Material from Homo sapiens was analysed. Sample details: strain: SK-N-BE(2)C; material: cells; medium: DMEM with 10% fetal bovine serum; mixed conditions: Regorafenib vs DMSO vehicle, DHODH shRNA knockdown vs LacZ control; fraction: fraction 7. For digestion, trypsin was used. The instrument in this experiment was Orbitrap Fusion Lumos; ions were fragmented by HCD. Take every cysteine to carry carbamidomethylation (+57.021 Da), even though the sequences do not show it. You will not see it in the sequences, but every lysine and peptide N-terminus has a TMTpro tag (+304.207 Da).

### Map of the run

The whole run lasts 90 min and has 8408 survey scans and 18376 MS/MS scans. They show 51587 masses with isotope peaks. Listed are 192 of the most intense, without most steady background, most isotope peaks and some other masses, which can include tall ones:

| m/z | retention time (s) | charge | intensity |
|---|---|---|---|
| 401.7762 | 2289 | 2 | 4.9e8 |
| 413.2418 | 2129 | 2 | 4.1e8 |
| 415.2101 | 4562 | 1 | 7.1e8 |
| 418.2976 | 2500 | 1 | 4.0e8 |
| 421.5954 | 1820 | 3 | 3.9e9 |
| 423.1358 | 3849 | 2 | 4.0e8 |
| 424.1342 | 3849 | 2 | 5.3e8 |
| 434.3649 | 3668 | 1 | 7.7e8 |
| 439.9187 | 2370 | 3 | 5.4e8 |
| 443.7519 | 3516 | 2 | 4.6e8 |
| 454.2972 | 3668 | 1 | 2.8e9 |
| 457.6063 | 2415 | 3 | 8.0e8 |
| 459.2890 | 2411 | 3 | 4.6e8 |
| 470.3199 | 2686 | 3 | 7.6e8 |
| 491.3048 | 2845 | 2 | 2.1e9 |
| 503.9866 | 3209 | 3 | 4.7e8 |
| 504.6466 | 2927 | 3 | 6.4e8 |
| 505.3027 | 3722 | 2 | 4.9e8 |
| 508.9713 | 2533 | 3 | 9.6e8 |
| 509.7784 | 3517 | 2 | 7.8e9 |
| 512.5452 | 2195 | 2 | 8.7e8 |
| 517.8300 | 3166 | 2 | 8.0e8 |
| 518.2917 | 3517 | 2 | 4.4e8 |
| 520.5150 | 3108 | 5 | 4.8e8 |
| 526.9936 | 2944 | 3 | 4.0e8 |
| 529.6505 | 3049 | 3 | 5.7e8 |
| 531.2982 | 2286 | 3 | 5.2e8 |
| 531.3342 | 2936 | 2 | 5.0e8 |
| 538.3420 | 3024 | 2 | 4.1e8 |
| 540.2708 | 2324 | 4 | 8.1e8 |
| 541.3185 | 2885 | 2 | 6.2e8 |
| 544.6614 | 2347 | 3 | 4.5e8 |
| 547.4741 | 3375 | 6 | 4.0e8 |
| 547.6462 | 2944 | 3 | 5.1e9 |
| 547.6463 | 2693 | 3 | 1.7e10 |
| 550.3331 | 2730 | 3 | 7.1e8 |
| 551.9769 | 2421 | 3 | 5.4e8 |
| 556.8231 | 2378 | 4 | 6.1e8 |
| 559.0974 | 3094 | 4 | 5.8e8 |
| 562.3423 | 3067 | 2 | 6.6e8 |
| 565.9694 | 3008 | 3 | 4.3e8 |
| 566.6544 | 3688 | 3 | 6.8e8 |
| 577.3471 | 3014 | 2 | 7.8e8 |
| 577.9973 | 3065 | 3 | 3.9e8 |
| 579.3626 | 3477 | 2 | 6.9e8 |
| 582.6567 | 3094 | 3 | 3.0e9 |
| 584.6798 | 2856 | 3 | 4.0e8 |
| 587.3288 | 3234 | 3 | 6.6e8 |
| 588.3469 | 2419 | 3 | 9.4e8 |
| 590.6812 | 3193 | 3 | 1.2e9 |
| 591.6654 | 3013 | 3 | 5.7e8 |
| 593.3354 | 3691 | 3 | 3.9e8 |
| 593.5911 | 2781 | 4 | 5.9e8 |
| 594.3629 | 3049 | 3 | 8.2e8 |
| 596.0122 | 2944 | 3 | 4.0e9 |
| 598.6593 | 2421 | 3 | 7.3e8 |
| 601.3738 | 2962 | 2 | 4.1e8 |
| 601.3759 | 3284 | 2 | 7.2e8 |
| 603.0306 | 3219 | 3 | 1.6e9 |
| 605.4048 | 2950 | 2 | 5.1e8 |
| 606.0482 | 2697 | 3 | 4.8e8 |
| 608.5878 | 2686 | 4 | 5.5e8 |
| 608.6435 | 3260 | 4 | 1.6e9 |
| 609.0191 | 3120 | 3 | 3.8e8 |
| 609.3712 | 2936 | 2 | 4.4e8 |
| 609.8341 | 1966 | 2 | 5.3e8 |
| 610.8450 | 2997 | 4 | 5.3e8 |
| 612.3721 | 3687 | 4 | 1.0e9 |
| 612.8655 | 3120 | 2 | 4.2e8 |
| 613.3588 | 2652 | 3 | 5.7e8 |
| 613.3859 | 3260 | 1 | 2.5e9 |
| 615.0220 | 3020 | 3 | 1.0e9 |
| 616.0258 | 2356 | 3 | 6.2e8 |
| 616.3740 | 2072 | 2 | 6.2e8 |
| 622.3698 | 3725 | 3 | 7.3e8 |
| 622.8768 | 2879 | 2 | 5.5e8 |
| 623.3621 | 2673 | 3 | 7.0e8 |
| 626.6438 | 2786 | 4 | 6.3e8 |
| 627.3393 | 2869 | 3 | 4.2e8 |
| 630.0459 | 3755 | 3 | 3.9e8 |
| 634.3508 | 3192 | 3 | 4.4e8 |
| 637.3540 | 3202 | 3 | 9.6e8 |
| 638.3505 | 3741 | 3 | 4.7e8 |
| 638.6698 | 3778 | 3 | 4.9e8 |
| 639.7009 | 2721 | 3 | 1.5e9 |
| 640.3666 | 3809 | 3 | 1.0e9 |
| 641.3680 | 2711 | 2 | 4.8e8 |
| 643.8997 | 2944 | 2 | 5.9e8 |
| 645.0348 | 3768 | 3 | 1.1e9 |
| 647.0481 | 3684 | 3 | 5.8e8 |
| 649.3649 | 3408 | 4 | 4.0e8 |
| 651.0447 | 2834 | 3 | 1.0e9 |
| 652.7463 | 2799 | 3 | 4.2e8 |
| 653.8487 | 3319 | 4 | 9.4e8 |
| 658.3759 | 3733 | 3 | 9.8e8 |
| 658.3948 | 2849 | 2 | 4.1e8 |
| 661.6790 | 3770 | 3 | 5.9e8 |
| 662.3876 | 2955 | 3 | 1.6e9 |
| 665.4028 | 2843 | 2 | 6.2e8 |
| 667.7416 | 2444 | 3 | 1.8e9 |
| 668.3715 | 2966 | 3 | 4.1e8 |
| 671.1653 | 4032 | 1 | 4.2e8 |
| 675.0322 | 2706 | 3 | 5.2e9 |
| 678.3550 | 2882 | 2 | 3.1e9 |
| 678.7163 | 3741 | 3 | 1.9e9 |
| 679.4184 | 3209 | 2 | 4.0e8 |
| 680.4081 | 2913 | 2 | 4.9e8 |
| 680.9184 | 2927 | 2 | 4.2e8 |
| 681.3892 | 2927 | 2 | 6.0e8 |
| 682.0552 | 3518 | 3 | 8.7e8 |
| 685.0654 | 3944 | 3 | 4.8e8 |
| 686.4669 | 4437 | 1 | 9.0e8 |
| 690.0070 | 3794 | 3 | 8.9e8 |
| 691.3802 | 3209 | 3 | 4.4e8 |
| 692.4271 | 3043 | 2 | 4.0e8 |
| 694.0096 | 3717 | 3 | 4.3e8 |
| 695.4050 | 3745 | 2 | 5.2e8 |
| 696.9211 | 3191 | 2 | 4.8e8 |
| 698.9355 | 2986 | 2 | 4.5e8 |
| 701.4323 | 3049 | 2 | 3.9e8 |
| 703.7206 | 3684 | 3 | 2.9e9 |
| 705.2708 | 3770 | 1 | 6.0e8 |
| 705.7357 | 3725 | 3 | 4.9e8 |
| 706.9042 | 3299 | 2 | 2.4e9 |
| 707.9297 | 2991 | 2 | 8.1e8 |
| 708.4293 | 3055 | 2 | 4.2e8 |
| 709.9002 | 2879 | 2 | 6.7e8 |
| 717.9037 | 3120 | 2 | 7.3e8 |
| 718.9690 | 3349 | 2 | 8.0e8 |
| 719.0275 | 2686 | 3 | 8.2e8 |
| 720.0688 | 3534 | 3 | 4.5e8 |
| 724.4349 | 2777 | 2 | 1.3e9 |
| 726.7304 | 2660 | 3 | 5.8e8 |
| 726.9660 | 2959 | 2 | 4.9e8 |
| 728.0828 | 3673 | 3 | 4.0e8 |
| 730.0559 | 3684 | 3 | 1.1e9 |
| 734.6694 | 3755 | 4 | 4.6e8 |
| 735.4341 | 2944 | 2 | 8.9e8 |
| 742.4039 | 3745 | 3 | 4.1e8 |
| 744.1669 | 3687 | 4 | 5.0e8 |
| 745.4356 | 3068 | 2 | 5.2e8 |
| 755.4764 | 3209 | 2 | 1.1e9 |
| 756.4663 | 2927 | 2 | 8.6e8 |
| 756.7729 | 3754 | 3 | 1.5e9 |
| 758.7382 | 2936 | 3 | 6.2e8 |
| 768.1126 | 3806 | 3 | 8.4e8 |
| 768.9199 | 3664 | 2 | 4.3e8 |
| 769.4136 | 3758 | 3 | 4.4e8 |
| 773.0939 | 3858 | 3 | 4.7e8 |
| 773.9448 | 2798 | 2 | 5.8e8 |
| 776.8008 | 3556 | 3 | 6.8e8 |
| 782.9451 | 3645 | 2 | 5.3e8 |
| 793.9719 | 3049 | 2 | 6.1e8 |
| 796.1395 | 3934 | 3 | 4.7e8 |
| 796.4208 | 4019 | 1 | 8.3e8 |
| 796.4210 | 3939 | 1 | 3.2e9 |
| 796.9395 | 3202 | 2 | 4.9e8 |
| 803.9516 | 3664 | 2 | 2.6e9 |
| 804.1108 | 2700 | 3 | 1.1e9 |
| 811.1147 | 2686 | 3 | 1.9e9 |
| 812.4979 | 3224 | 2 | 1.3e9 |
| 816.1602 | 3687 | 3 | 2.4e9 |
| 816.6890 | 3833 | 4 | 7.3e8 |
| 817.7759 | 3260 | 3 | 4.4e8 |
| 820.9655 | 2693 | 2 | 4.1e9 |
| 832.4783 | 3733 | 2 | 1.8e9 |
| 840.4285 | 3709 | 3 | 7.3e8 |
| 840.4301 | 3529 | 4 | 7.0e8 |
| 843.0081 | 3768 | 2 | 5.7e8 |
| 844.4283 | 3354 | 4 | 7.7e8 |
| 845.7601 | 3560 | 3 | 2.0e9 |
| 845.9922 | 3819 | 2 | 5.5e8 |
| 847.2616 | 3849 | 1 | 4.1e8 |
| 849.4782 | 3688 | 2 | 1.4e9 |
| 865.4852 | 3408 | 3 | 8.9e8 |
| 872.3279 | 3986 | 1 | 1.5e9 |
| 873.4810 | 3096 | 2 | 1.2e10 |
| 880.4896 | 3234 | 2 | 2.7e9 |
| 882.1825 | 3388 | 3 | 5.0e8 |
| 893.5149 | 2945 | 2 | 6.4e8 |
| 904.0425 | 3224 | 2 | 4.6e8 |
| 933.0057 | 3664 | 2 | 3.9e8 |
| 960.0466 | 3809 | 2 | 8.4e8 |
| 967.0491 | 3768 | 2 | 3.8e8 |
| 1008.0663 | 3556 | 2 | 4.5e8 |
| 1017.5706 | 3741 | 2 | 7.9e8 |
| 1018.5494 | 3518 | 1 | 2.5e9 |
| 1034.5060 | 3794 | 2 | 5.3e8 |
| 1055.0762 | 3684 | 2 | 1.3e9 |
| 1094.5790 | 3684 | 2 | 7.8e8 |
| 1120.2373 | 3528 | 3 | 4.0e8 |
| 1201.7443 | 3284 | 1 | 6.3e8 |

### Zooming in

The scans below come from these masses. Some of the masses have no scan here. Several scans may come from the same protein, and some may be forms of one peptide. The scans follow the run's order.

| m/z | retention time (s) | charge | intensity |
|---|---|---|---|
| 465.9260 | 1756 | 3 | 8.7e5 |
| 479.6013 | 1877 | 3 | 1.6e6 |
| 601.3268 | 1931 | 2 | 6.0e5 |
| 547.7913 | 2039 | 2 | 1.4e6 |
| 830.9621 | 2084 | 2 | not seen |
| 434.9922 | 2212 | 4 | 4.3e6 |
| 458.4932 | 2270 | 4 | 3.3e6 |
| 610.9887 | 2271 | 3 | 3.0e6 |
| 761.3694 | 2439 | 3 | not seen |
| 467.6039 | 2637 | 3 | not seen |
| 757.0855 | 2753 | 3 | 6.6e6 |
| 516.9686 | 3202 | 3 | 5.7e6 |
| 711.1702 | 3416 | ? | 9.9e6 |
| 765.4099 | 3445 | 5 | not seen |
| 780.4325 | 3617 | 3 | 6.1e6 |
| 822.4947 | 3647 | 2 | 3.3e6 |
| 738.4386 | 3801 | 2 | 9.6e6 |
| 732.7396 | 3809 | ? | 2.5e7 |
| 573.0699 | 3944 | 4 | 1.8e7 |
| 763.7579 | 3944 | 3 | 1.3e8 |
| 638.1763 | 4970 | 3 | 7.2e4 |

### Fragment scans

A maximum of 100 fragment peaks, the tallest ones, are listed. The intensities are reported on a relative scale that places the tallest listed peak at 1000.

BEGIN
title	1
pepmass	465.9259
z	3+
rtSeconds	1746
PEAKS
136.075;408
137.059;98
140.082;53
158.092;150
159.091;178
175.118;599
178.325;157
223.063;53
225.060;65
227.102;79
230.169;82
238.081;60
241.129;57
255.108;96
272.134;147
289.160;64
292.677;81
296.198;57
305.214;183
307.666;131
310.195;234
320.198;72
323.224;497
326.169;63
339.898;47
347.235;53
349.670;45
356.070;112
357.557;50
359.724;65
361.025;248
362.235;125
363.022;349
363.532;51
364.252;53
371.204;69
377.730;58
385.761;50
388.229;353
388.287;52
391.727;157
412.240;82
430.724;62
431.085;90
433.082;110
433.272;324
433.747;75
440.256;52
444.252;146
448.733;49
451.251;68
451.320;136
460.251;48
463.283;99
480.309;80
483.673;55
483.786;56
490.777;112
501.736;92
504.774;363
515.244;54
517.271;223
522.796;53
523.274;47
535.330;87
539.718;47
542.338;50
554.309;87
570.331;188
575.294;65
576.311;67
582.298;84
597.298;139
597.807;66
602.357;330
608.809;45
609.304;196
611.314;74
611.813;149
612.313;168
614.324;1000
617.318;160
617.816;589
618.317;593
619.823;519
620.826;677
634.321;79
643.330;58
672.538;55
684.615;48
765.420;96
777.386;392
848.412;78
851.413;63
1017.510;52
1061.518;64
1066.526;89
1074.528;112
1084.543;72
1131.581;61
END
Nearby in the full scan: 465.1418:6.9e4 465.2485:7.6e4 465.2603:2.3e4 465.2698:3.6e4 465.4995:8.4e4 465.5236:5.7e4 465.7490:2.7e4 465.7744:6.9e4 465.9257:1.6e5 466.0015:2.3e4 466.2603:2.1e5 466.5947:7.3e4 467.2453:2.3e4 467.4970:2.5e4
Call: GTRYPEVNR (99%)
From: Death domain-associated protein 6 (DAXX, Q9UER7)
Assignments: 136.08 [imm Y]; 158.09 [y1-NH3]; 175.12 [y1]; 272.13 [y2-NH3]; 289.16 [y2]; 305.21 [cleaved tag]; 307.67 [y5²⁺]; 310.20 [b3²⁺]; 326.17 [internal PEV]; 362.24 [b1]; 371.20 [y3-NH3]; 388.23 [y3]; 391.73 [b4²⁺]; 440.26 [b5²⁺]; 460.25 [precursor-NH3³⁺]; 463.28 [b2]; 504.77 [b6²⁺]; 517.27 [y4]; 554.31 [b7²⁺]; 597.30 [y5-NH3]; 602.36 [b3-NH3]; 614.32 [y5]; 765.42 [b4-NH3]; 777.39 [y6]; 1017.51 [y8-NH3]

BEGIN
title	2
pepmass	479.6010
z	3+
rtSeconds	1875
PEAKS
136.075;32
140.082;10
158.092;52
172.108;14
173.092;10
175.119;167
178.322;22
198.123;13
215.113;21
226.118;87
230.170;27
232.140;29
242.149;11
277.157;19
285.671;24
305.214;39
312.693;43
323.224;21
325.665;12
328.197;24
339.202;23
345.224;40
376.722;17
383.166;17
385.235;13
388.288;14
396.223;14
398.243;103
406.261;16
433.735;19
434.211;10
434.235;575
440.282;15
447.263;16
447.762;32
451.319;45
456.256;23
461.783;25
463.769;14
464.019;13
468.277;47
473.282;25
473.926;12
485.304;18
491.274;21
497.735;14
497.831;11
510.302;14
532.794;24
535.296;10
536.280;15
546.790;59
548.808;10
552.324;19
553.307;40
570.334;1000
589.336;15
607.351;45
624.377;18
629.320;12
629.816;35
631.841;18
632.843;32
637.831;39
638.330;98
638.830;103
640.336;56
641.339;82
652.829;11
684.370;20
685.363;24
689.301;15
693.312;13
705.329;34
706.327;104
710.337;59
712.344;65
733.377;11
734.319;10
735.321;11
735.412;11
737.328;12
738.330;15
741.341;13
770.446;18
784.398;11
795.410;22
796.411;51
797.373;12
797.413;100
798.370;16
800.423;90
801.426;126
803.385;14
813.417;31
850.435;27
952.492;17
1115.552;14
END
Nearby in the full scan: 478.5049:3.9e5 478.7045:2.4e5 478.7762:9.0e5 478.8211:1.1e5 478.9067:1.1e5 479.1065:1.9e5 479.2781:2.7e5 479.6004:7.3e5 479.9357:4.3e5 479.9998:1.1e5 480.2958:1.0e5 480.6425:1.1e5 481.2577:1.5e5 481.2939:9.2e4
Call: YRQDPQLGR (99%)
From: Nucleotide exchange factor SIL1 (SIL1, Q9H173)
Assignments: 136.08 [imm Y]; 158.09 [y1-NH3]; 175.12 [y1]; 198.12 [internal PQ-CO]; 215.11 [y2-NH3]; 226.12 [internal PQ]; 232.14 [y2]; 242.15 [internal QL]; 277.16 [y5-NH3²⁺]; 285.67 [y5²⁺]; 305.21 [cleaved tag]; 312.69 [b2²⁺]; 328.20 [y3-NH3]; 339.20 [internal PQL]; 345.22 [y3]; 376.72 [b3²⁺]; 396.22 [internal PQLG]; 434.24 [b4²⁺]; 440.28 [a1]; 456.26 [y4-NH3]; 468.28 [b1]; 473.28 [y4]; 473.93 [precursor-NH3³⁺]; 546.79 [b6²⁺]; 553.31 [y5-NH3]; 570.33 [y5]; 607.35 [b2-NH3]; 624.38 [b2]; 631.84 [b8²⁺]; 685.36 [y6]; 735.41 [b3-NH3]; 795.41 [y7-H2O]; 813.42 [y7]; 850.44 [b4-NH3]; 952.49 [y8-NH3]

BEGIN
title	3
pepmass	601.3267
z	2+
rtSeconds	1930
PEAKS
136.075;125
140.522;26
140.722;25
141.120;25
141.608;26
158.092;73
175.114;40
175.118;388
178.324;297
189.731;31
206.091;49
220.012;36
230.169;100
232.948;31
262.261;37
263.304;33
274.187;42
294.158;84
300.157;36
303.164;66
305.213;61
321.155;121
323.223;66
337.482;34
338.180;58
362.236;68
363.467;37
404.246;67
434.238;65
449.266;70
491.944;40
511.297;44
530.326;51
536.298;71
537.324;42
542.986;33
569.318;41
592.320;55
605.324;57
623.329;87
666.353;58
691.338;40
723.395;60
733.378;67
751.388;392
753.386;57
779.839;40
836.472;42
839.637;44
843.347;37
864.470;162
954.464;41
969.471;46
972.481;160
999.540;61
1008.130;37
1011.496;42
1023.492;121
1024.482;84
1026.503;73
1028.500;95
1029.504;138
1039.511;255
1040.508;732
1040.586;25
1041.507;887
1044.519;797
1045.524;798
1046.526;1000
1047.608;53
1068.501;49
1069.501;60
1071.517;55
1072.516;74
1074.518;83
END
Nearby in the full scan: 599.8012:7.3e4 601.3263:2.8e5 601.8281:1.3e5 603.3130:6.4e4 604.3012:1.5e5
Call: GSSSQLYR (99%)
From: HEAT repeat-containing protein 5B (HEATR5B, Q9P2D3)
Assignments: 136.08 [imm Y]; 158.09 [y1-NH3]; 175.12 [y1]; 305.21 [cleaved tag]; 321.16 [y2-NH3]; 338.18 [y2]; 362.24 [b1]; 434.24 [y3-NH3]; 449.27 [b2]; 536.30 [b3]; 592.32 [precursor-H2O²⁺]; 605.32 [b4-H2O]; 623.33 [b4]; 666.35 [y5]; 723.40 [a5]; 733.38 [b5-H2O]; 751.39 [b5]; 753.39 [y6]; 836.47 [a6]; 864.47 [b6]

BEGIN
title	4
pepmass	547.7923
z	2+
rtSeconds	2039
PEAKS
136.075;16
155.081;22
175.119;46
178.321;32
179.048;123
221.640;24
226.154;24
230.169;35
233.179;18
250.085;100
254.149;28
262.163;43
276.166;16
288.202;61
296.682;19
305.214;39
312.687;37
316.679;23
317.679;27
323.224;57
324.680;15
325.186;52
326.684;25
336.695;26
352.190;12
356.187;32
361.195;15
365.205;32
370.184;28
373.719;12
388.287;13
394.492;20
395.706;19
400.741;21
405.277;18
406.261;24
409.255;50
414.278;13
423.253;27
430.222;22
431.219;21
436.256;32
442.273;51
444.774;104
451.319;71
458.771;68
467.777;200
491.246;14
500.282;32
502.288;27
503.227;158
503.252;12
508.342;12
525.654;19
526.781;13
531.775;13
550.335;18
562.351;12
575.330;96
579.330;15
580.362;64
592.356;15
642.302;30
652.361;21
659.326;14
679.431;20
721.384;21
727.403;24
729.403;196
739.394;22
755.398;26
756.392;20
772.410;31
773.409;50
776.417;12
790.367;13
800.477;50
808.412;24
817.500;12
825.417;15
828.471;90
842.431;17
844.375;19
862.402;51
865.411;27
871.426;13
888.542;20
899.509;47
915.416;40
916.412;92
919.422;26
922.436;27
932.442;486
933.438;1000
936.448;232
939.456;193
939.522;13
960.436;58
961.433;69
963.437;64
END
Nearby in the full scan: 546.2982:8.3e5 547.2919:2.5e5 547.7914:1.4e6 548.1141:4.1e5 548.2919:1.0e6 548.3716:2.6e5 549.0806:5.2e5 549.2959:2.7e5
Call: MRPGVAC (95%)
From: Large ribosomal subunit protein uL6 (RPL9, P32969)
Assignments: 179.05 [y1]; 250.09 [y2]; 305.21 [cleaved tag]; 365.21 [b4-NH3²⁺]; 373.72 [b4²⁺]; 423.25 [b5²⁺]; 436.26 [b1]; 458.77 [b6²⁺]; 503.23 [y5]; 575.33 [b2-NH3]; 592.36 [b2]; 642.30 [y6-NH3]; 659.33 [y6]; 729.40 [b4-NH3]; 828.47 [b5-NH3]; 899.51 [b6-NH3]

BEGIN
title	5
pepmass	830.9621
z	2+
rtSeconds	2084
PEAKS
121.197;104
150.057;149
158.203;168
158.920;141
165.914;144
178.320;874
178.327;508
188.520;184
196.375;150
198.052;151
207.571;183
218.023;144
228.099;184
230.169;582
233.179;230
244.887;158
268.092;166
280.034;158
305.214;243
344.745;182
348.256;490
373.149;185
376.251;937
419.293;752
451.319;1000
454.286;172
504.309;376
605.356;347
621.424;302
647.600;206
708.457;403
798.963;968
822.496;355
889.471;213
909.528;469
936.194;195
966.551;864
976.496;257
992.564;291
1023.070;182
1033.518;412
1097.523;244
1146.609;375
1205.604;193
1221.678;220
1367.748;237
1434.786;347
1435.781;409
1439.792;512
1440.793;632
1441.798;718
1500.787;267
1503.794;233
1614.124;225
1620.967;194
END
Call: AQTM(ox)SNSGIK (99%)
From: Aminoacyl tRNA synthase complex-interacting multifunctional protein 1 (AIMP1, Q12904)
Assignments: 305.21 [cleaved tag]; 348.26 [a1]; 376.25 [b1]; 451.32 [y1]; 504.31 [b2]; 605.36 [b3]; 621.42 [y3]; 708.46 [y4]; 798.96 [precursor-CH4SO²⁺]; 822.50 [y5]; 889.47 [b6-CH4SO]; 909.53 [y6]; 976.50 [b7-CH4SO]; 992.56 [y7-CH4SO]; 1033.52 [b8-CH4SO]; 1097.52 [b8]; 1146.61 [b9-CH4SO]; 1221.68 [y9-CH4SO]

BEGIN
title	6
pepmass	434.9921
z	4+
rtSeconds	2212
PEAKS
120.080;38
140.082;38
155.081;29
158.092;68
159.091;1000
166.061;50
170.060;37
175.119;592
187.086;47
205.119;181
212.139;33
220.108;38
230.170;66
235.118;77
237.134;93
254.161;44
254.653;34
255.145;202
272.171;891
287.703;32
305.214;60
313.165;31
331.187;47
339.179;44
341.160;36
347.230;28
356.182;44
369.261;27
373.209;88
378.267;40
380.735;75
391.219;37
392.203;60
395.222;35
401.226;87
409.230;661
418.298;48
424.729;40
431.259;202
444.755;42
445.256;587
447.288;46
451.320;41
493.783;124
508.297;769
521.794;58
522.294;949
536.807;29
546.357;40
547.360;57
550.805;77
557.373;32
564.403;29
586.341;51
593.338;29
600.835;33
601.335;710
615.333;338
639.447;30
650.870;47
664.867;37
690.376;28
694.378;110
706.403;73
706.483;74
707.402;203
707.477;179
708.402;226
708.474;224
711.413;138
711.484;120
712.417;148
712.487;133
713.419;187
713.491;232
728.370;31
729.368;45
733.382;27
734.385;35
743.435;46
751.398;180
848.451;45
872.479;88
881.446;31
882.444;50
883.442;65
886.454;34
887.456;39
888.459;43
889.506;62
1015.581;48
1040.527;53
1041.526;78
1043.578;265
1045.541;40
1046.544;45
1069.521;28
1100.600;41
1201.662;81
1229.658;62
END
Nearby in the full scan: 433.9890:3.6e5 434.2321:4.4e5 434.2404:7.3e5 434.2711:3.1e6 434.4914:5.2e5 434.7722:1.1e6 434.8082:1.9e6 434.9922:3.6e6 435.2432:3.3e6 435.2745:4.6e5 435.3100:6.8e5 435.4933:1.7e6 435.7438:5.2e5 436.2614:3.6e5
Call: LREGEPGWVHPR (99%)
From: Galactosylgalactosylxylosylprotein 3-beta-glucuronosyltransferase 3 (B3GAT3, O94766)
Assignments: 155.08 [internal PG]; 158.09 [y1-NH3]; 159.09 [imm W]; 175.12 [y1]; 205.12 [y3²⁺]; 235.12 [internal HP]; 237.13 [internal VH]; 254.16 [y2-H2O]; 254.65 [y4²⁺]; 255.15 [y2-NH3]; 272.17 [y2]; 287.70 [b2²⁺]; 305.21 [cleaved tag]; 339.18 [y5-NH3²⁺]; 341.16 [internal PGW]; 380.74 [b4²⁺]; 391.22 [y3-H2O]; 392.20 [y3-NH3]; 409.23 [y3]; 418.30 [b1]; 424.73 [y7²⁺]; 445.26 [b5²⁺]; 493.78 [b6²⁺]; 508.30 [y4]; 522.29 [b7²⁺]; 557.37 [b2-NH3]; 615.33 [b8²⁺]; 664.87 [b9²⁺]; 694.38 [y5]; 743.44 [b4-NH3]; 751.40 [y6]; 848.45 [y7]; 872.48 [b5-NH3]; 889.51 [b5]; 1015.58 [a7]; 1043.58 [b7]; 1201.66 [a8]; 1229.66 [b8]

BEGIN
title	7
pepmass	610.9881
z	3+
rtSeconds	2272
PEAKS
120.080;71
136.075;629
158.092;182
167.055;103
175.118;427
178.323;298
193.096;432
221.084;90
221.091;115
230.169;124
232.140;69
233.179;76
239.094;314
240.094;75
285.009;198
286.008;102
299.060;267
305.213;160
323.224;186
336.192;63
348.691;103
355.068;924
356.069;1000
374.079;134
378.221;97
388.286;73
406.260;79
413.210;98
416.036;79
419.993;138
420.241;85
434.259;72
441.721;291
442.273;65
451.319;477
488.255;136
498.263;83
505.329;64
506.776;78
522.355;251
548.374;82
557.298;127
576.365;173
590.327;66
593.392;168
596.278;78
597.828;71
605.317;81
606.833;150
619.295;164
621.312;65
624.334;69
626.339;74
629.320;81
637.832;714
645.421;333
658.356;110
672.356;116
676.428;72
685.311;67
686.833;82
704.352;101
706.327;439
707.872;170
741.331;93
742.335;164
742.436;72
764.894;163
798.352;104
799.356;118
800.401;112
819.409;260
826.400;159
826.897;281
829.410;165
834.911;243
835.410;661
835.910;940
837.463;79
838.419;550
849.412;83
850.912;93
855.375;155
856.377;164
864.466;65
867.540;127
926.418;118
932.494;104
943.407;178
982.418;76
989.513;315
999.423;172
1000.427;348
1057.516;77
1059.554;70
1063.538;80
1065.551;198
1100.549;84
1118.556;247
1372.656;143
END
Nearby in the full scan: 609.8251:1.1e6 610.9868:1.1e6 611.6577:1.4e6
Call: HDREGLLSMANAGR (99%)
From: Peptidyl-prolyl cis-trans isomerase D (PPID, Q08752)
Assignments: 158.09 [y1-NH3]; 175.12 [y1]; 232.14 [y2]; 305.21 [cleaved tag]; 348.69 [b3-NH3²⁺]; 413.21 [b4-NH3²⁺]; 441.72 [b5-NH3²⁺]; 442.27 [b1]; 488.26 [y5]; 498.26 [b6-NH3²⁺]; 506.78 [b6²⁺]; 557.30 [b2]; 597.83 [b8-H2O²⁺]; 605.32 [precursor-NH3³⁺]; 606.83 [b8²⁺]; 619.30 [y6]; 629.32 [y12-NH3²⁺]; 637.83 [y12²⁺]; 672.36 [b9²⁺]; 686.83 [y13-NH3²⁺]; 706.33 [y7]; 707.87 [b10²⁺]; 764.89 [b11²⁺]; 819.41 [y8]; 932.49 [y9]; 989.51 [y10]; 1100.55 [y11-H2O]; 1118.56 [y11]; 1372.66 [y13-NH3]

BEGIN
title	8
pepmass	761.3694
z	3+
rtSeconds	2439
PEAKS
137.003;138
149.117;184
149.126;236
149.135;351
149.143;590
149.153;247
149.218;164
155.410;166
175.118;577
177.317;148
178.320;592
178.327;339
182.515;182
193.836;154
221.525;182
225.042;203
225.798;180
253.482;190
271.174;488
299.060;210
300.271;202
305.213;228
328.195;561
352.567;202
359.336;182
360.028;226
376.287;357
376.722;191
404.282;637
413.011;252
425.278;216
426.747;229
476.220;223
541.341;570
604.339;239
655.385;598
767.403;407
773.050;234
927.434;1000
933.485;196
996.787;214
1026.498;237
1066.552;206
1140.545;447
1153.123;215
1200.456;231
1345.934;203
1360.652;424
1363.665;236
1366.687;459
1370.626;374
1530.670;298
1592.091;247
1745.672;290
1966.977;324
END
Call: VHNPCTENVCYSVGVSR (99%)
From: Signal-induced proliferation-associated 1-like protein 2 (SIPA1L2, Q9P2F8)
Assignments: 175.12 [y1]; 271.17 [b2²⁺]; 305.21 [cleaved tag]; 328.20 [b3²⁺]; 376.29 [a1]; 376.72 [b4²⁺]; 404.28 [b1]; 541.34 [b2]; 604.34 [y6]; 655.39 [b3]; 767.40 [y7]; 927.43 [y8]; 1026.50 [y9]; 1140.55 [y10]; 1370.63 [y12]; 1530.67 [y13]

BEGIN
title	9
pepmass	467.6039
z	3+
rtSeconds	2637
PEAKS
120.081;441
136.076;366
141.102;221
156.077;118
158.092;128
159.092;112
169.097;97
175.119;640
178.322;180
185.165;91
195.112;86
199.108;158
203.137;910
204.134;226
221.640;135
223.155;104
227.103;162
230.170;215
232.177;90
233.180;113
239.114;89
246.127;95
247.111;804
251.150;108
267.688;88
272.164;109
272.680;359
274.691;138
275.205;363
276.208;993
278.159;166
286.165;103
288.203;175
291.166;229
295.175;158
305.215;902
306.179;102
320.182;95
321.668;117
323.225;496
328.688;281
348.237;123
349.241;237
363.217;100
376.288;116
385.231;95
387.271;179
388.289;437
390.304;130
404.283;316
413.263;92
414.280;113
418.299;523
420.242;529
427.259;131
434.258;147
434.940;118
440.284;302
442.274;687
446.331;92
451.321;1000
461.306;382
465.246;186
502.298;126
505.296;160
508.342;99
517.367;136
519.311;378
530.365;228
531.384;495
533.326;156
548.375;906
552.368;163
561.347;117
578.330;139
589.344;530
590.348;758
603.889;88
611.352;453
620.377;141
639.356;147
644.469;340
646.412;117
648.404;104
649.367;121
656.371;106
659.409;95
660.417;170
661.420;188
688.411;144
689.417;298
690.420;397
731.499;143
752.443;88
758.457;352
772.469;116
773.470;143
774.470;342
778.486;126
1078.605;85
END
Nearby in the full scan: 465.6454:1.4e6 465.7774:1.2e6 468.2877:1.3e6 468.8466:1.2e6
Call: CLAIHDVIR (90%)
From: Probable ATP-dependent RNA helicase DHX40 (DHX40, Q8IX18)
Assignments: 158.09 [y1-NH3]; 175.12 [y1]; 288.20 [y2]; 305.22 [cleaved tag]; 320.18 [y5²⁺]; 387.27 [y3]; 465.25 [b1]; 502.30 [y4]; 578.33 [b2]; 639.36 [y5]; 649.37 [b3]; 752.44 [y6]

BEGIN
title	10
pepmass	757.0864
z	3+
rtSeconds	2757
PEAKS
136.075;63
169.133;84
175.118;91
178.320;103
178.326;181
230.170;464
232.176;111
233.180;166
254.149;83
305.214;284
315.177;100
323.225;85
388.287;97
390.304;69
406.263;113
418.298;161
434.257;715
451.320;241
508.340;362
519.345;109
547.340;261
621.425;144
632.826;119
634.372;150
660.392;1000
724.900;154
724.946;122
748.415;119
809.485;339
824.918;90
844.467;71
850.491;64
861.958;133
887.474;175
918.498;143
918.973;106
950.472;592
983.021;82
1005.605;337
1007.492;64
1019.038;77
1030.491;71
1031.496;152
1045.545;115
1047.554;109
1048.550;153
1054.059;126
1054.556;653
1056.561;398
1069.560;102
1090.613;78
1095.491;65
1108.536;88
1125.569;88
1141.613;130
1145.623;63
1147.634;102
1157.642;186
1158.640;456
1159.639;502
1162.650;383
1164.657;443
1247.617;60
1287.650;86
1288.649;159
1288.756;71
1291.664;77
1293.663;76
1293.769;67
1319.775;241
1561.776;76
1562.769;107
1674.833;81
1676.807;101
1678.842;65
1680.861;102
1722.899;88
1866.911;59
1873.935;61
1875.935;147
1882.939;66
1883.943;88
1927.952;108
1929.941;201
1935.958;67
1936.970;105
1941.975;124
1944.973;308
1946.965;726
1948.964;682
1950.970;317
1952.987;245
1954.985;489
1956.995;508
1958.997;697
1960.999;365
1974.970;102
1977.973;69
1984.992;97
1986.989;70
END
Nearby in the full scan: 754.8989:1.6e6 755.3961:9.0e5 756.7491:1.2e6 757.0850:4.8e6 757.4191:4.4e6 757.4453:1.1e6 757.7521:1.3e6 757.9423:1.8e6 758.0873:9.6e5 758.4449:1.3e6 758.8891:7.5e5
Call: EISNSDGTRPVGMLGK (99%)
From: Pre-mRNA-splicing factor RBM22 (RBM22, Q9NW64)
Assignments: 254.15 [internal PVG]; 305.21 [cleaved tag]; 315.18 [internal GTR]; 406.26 [a1]; 434.26 [b1]; 451.32 [y1]; 508.34 [y2]; 519.35 [a2]; 547.34 [b2]; 621.43 [y3]; 632.83 [b9²⁺]; 634.37 [b3]; 660.39 [y10²⁺]; 748.42 [b4]; 809.49 [y5]; 824.92 [b13²⁺]; 861.96 [y14²⁺]; 918.50 [y15²⁺]; 950.47 [b6]; 1005.61 [y7]; 1007.49 [b7]; 1108.54 [b8]; 1247.62 [b9-NH3]; 1319.78 [y10]; 1722.90 [y14]

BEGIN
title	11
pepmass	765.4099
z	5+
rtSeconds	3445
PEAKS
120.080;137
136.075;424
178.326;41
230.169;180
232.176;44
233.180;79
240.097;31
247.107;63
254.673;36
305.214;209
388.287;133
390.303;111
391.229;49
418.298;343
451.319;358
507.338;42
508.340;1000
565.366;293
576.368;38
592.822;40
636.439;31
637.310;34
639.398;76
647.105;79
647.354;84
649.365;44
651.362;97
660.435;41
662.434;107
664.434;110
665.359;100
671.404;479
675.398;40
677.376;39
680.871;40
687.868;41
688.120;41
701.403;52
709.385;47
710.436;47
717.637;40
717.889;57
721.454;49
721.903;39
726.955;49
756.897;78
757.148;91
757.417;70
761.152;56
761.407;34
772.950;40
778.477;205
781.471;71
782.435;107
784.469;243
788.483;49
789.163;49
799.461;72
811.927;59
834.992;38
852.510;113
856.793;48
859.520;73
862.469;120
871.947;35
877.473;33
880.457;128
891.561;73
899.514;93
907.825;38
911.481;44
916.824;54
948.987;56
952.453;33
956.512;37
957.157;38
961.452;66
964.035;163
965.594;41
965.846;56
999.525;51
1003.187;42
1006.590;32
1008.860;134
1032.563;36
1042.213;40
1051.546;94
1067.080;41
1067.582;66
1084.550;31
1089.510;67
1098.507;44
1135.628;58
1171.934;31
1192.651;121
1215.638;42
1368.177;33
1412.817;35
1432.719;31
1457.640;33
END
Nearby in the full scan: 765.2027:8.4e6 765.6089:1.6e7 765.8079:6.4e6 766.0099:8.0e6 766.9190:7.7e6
Call: IFVGGIKEDTEEHHLRDYFEQYGK (99%)
From: Heterogeneous nuclear ribonucleoprotein A1 (HNRNPA1, P09651) (or a close relative)
Assignments: 120.08 [imm F]; 136.08 [imm Y]; 254.67 [y2²⁺]; 305.21 [cleaved tag]; 390.30 [a1]; 418.30 [b1]; 451.32 [y1]; 508.34 [y2]; 565.37 [b2]; 636.44 [a3]; 660.44 [internal GGIK]; 662.43 [b7²⁺]; 664.43 [b3]; 671.40 [y3]; 677.38 [internal KED]; 721.45 [b4]; 726.96 [b8²⁺]; 778.48 [b5]; 782.44 [y4-NH3]; 784.47 [b9²⁺]; 799.46 [y4]; 811.93 [y10²⁺]; 834.99 [b10²⁺]; 862.47 [b17³⁺]; 871.95 [y11-NH3²⁺]; 880.46 [y11²⁺]; 891.56 [b6]; 899.51 [b11²⁺]; 911.48 [y5-NH3]; 916.82 [b18³⁺]; 948.99 [y12²⁺]; 956.51 [precursor⁴⁺]; 964.04 [b12²⁺]; 965.85 [b19³⁺]; 1008.86 [b20³⁺]; 1032.56 [b13²⁺]; 1051.55 [b21³⁺]

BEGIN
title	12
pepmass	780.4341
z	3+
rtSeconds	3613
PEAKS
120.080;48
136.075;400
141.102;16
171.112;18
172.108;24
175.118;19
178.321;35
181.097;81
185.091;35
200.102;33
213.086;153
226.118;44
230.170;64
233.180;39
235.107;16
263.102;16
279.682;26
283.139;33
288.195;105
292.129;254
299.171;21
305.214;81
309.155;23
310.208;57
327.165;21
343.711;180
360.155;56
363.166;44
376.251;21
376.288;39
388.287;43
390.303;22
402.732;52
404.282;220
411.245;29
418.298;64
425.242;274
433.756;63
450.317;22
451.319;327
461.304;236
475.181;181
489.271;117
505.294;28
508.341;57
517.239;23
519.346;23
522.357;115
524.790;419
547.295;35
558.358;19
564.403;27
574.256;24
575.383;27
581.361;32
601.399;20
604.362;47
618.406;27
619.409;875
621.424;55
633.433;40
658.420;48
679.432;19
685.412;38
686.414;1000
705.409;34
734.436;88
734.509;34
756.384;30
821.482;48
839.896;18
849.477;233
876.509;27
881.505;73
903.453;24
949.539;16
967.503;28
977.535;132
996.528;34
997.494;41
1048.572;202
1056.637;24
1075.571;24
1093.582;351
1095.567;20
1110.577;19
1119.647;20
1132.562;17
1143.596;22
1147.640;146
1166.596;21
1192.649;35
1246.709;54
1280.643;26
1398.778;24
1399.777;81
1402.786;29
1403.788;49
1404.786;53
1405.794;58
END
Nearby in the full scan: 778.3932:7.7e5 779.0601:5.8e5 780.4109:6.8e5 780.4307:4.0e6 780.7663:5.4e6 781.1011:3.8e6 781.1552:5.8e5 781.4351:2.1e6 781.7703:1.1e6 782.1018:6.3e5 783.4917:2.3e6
Call: VGPQYQAVVPDFDPAK (99%)
From: REST corepressor 1 (RCOR1, Q9UKL0)
Assignments: 120.08 [imm F]; 136.08 [imm Y]; 171.11 [internal AV]; 172.11 [internal QA-CO]; 185.09 [internal PD-CO]; 200.10 [internal QA]; 213.09 [internal PD]; 226.12 [internal PQ]; 235.11 [internal DF-CO]; 263.10 [internal DF]; 283.14 [internal GPQ]; 292.13 [internal QY]; 299.17 [internal QAV]; 305.21 [cleaved tag]; 310.21 [y3²⁺]; 360.16 [internal PDF]; 363.17 [internal YQA]; 376.29 [a1]; 404.28 [b1]; 451.32 [y1]; 461.30 [b2]; 475.18 [internal PDFD]; 517.24 [internal PQYQ]; 522.36 [y2]; 547.30 [y7²⁺]; 558.36 [b3]; 601.40 [y3-H2O]; 619.41 [y3]; 658.42 [a4]; 686.41 [b4]; 734.44 [y4]; 821.48 [a5]; 849.48 [b5]; 881.51 [y5]; 949.54 [a6]; 977.54 [b6]; 996.53 [y6]; 1048.57 [b7]; 1075.57 [y7-H2O]; 1093.58 [y7]; 1119.65 [a8]; 1147.64 [b8]; 1192.65 [y8]; 1246.71 [b9]
Likely also present: EAVTFDQANPTQILGK, 3+, precursor 780.77. Ions: 505.29 [b2]; 508.34 [y2]; 604.36 [b3]; 621.42 [y3]; 705.41 [b4]; 734.51 [y4]; 967.50 [b6]; 1095.57 [b7]; 1166.60 [b8]; 1280.64 [b9]

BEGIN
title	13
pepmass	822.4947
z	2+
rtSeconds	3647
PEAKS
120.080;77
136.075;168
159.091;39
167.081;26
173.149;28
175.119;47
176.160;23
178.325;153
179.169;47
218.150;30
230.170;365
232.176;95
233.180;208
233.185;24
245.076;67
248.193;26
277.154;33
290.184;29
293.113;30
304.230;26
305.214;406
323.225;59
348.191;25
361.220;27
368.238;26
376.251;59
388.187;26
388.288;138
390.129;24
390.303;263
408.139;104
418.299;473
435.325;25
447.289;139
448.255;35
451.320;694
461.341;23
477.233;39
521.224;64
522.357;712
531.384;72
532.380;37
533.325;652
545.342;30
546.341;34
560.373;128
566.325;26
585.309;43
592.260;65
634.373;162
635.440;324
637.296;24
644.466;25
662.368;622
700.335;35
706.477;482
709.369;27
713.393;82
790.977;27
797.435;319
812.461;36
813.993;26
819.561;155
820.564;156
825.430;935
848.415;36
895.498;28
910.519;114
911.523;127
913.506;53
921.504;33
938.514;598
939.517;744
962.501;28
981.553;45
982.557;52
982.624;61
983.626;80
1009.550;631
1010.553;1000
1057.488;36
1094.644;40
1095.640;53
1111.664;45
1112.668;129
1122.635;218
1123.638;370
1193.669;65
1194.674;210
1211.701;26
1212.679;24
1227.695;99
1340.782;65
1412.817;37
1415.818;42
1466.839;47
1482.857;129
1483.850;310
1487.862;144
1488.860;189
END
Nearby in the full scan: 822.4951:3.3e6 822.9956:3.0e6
Call: LDEYIAIAK (99%)
From: REST corepressor 1 (RCOR1, Q9UKL0) (or a close relative)
Assignments: 136.08 [imm Y]; 245.08 [internal DE]; 277.15 [internal YI]; 293.11 [internal EY]; 305.21 [cleaved tag]; 348.19 [internal YIA]; 390.13 [internal DEY-H2O]; 390.30 [a1]; 408.14 [internal DEY]; 418.30 [b1]; 451.32 [y1]; 477.23 [internal EYIA]; 521.22 [internal DEYI]; 522.36 [y2]; 533.33 [b2]; 634.37 [a3]; 635.44 [y3]; 662.37 [b3]; 706.48 [y4]; 797.44 [a4]; 819.56 [y5]; 820.56 [y5 M+1]; 825.43 [b4]; 910.52 [a5]; 911.52 [a5 M+1]; 938.51 [b5]; 981.55 [a6]; 982.56 [a6 M+1]; 982.62 [y6]; 1009.55 [b6]; 1094.64 [y7-NH3]; 1095.64 [y7-NH3 M+1]; 1111.66 [y7]; 1122.64 [b7]; 1193.67 [b8]

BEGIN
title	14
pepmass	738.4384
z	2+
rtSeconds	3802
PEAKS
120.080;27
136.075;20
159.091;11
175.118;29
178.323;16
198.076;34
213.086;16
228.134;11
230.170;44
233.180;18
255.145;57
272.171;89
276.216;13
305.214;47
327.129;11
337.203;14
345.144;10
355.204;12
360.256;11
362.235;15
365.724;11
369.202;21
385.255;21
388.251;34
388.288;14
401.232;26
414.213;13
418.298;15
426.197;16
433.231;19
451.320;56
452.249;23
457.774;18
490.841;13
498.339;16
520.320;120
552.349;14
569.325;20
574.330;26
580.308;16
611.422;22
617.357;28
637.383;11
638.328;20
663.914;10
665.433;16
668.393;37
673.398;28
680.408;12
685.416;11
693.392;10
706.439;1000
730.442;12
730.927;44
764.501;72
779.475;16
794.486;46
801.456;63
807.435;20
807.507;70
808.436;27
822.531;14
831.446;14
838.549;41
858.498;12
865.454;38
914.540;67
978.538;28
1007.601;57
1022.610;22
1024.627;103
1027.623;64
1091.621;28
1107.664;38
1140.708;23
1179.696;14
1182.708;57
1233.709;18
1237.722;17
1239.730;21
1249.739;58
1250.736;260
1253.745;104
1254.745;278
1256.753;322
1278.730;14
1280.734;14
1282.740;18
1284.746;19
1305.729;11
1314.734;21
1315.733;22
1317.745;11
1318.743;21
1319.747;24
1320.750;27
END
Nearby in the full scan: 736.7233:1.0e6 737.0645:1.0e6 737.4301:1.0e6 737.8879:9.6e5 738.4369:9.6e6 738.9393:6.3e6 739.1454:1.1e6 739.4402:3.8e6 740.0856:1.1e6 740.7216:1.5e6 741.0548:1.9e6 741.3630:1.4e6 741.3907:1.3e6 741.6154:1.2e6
Call: M(ox)WVQLLIPR (90%)
From: Proteasome activator complex subunit 3 (PSME3, P61289)
Assignments: 159.09 [imm W]; 175.12 [y1]; 255.15 [y2-NH3]; 272.17 [y2]; 305.21 [cleaved tag]; 385.26 [y3]; 452.25 [b1]; 498.34 [y4]; 574.33 [b2-CH4SO]; 611.42 [y5]; 638.33 [b2]; 673.40 [b3-CH4SO]; 706.44 [precursor-CH4SO²⁺]; 801.46 [b4-CH4SO]; 838.55 [y7]; 865.45 [b4]; 914.54 [b5-CH4SO]; 978.54 [b5]; 1007.60 [y8-NH3]; 1024.63 [y8]; 1027.62 [b6-CH4SO]; 1091.62 [b6]; 1140.71 [b7-CH4SO]
Likely also present: SPAGLQVLNDYLADK, 3+, precursor 738.09. Ions: 451.32 [y1]; 617.36 [b4]; 637.38 [y3]; 730.44 [b5]; 858.50 [b6]

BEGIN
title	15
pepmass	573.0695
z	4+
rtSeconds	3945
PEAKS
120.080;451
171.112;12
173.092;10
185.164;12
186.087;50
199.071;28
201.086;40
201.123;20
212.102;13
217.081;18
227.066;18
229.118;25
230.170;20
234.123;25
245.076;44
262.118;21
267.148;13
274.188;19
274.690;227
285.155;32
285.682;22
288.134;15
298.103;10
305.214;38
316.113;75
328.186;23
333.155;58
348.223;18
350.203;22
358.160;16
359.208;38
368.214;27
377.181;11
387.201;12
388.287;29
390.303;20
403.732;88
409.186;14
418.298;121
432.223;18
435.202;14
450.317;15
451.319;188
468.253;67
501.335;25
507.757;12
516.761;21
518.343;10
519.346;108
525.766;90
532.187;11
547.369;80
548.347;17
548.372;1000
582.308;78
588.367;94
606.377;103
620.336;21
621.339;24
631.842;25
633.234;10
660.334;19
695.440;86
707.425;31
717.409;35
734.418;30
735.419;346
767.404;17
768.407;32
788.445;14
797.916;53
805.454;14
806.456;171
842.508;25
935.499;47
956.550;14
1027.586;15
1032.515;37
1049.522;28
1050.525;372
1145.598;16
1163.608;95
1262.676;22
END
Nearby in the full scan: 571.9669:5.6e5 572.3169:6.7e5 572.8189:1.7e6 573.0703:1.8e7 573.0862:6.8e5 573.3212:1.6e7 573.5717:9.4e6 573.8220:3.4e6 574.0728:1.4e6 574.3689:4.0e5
Call: ITSEAEDLVANFFPK (99%)
From: Proteasome activator complex subunit 3 (PSME3, P61289)
Assignments: 120.08 [imm F]; 171.11 [internal VA]; 173.09 [internal EA-CO]; 186.09 [internal AN]; 199.07 [internal SE-H2O]; 201.09 [internal EA]; 201.12 [internal DL-CO]; 217.08 [internal SE]; 227.07 [internal ED-H2O]; 229.12 [internal DL]; 234.12 [internal NF-CO]; 245.08 [internal ED]; 262.12 [internal NF]; 274.69 [y2²⁺]; 285.16 [internal VAN]; 298.10 [internal AED-H2O]; 305.21 [cleaved tag]; 316.11 [internal AED]; 328.19 [internal DLV]; 333.16 [internal ANF]; 348.22 [y3²⁺]; 358.16 [internal EDL]; 390.30 [a1]; 409.19 [internal NFF]; 418.30 [b1]; 432.22 [internal VANF]; 451.32 [y1]; 501.34 [b2-H2O]; 519.35 [b2]; 548.37 [y2]; 588.37 [b3-H2O]; 606.38 [b3]; 695.44 [y3]; 707.43 [a4]; 717.41 [b4-H2O]; 735.42 [b4]; 788.45 [b5-H2O]; 806.46 [b5]; 842.51 [y4]; 935.50 [b6]; 956.55 [y5]; 1027.59 [y6]; 1032.52 [b7-H2O]; 1050.53 [b7]; 1145.60 [b8-H2O]; 1163.61 [b8]; 1262.68 [b9]

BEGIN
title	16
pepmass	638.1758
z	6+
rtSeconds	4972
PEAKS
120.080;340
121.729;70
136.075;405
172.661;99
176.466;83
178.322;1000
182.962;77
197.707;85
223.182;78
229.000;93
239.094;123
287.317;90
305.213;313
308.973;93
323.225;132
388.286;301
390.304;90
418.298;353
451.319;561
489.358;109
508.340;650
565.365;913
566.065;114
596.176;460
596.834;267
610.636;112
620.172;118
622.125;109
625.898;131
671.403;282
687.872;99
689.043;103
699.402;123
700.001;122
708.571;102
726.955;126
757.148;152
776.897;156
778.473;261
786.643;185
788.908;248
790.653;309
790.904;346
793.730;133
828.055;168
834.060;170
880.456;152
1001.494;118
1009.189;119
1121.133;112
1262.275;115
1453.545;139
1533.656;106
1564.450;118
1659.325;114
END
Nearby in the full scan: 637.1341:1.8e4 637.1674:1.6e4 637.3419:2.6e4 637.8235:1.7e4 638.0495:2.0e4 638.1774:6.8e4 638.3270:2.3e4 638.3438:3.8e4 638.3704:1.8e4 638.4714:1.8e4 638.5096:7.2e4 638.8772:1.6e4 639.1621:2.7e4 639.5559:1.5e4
Call: IFVGGIKEDTEEHHLRDYFEQYGK with an M+1 precursor (70%)
From: Heterogeneous nuclear ribonucleoprotein A1 (HNRNPA1, P09651) (or a close relative), if the peptide is right
Assignments: 120.08 [imm F]; 136.08 [imm Y]; 305.21 [cleaved tag]; 390.30 [a1]; 418.30 [b1]; 451.32 [y1]; 508.34 [y2]; 565.37 [b2]; 671.40 [y3]; 726.96 [b8²⁺]; 778.47 [b5]; 834.06 [y17³⁺]; 880.46 [y11²⁺]

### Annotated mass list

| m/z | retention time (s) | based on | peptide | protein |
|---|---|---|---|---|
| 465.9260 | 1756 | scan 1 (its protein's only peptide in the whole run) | GTRYPEVNR | DAXX (rests on one peptide) |
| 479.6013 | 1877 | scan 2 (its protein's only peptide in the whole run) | YRQDPQLGR | SIL1 (rests on one peptide) |
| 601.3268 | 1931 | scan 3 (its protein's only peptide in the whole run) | GSSSQLYR | HEATR5B (rests on one peptide) |
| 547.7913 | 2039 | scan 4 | MRPGVAC | RPL9 |
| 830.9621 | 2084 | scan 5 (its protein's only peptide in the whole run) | AQTM(ox)SNSGIK | AIMP1 (rests on one peptide) |
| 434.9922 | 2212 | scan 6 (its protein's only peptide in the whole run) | LREGEPGWVHPR | B3GAT3 (rests on one peptide) |
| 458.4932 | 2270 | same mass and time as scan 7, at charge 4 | HDREGLLSMANAGR | PPID |
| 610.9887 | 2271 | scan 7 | HDREGLLSMANAGR | PPID |
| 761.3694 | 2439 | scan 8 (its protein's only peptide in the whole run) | VHNPCTENVCYSVGVSR | SIPA1L2 (rests on one peptide) |
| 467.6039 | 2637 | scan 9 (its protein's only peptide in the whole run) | CLAIHDVIR | DHX40 (rests on one peptide) |
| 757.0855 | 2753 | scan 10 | EISNSDGTRPVGMLGK | RBM22 |
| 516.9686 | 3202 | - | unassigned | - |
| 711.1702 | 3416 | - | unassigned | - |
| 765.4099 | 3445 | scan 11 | IFVGGIKEDTEEHHLRDYFEQYGK | HNRNPA1 (or a close relative) |
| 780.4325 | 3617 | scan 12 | VGPQYQAVVPDFDPAK | RCOR1 |
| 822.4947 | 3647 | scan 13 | LDEYIAIAK | RCOR1 (or a close relative) |
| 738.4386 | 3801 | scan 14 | M(ox)WVQLLIPR | PSME3 |
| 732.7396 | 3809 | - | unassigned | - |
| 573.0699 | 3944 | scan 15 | ITSEAEDLVANFFPK | PSME3 |
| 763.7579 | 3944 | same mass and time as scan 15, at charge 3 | ITSEAEDLVANFFPK | PSME3 |
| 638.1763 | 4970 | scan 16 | IFVGGIKEDTEEHHLRDYFEQYGK with an M+1 precursor (uncertain) | HNRNPA1 (or a close relative), if the peptide is right |

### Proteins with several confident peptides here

- Scans 12 and 13: 2 peptides of REST corepressor 1 (RCOR1, Q9UKL0). These scans cover residues 107-122 and 149-157 of its 485 residues. 1 of the peptides could also come from a close relative.
- Scans 14 and 15: 2 peptides of Proteasome activator complex subunit 3 (PSME3, P61289). These scans cover residues 22-36 and 138-146 of its 254 residues.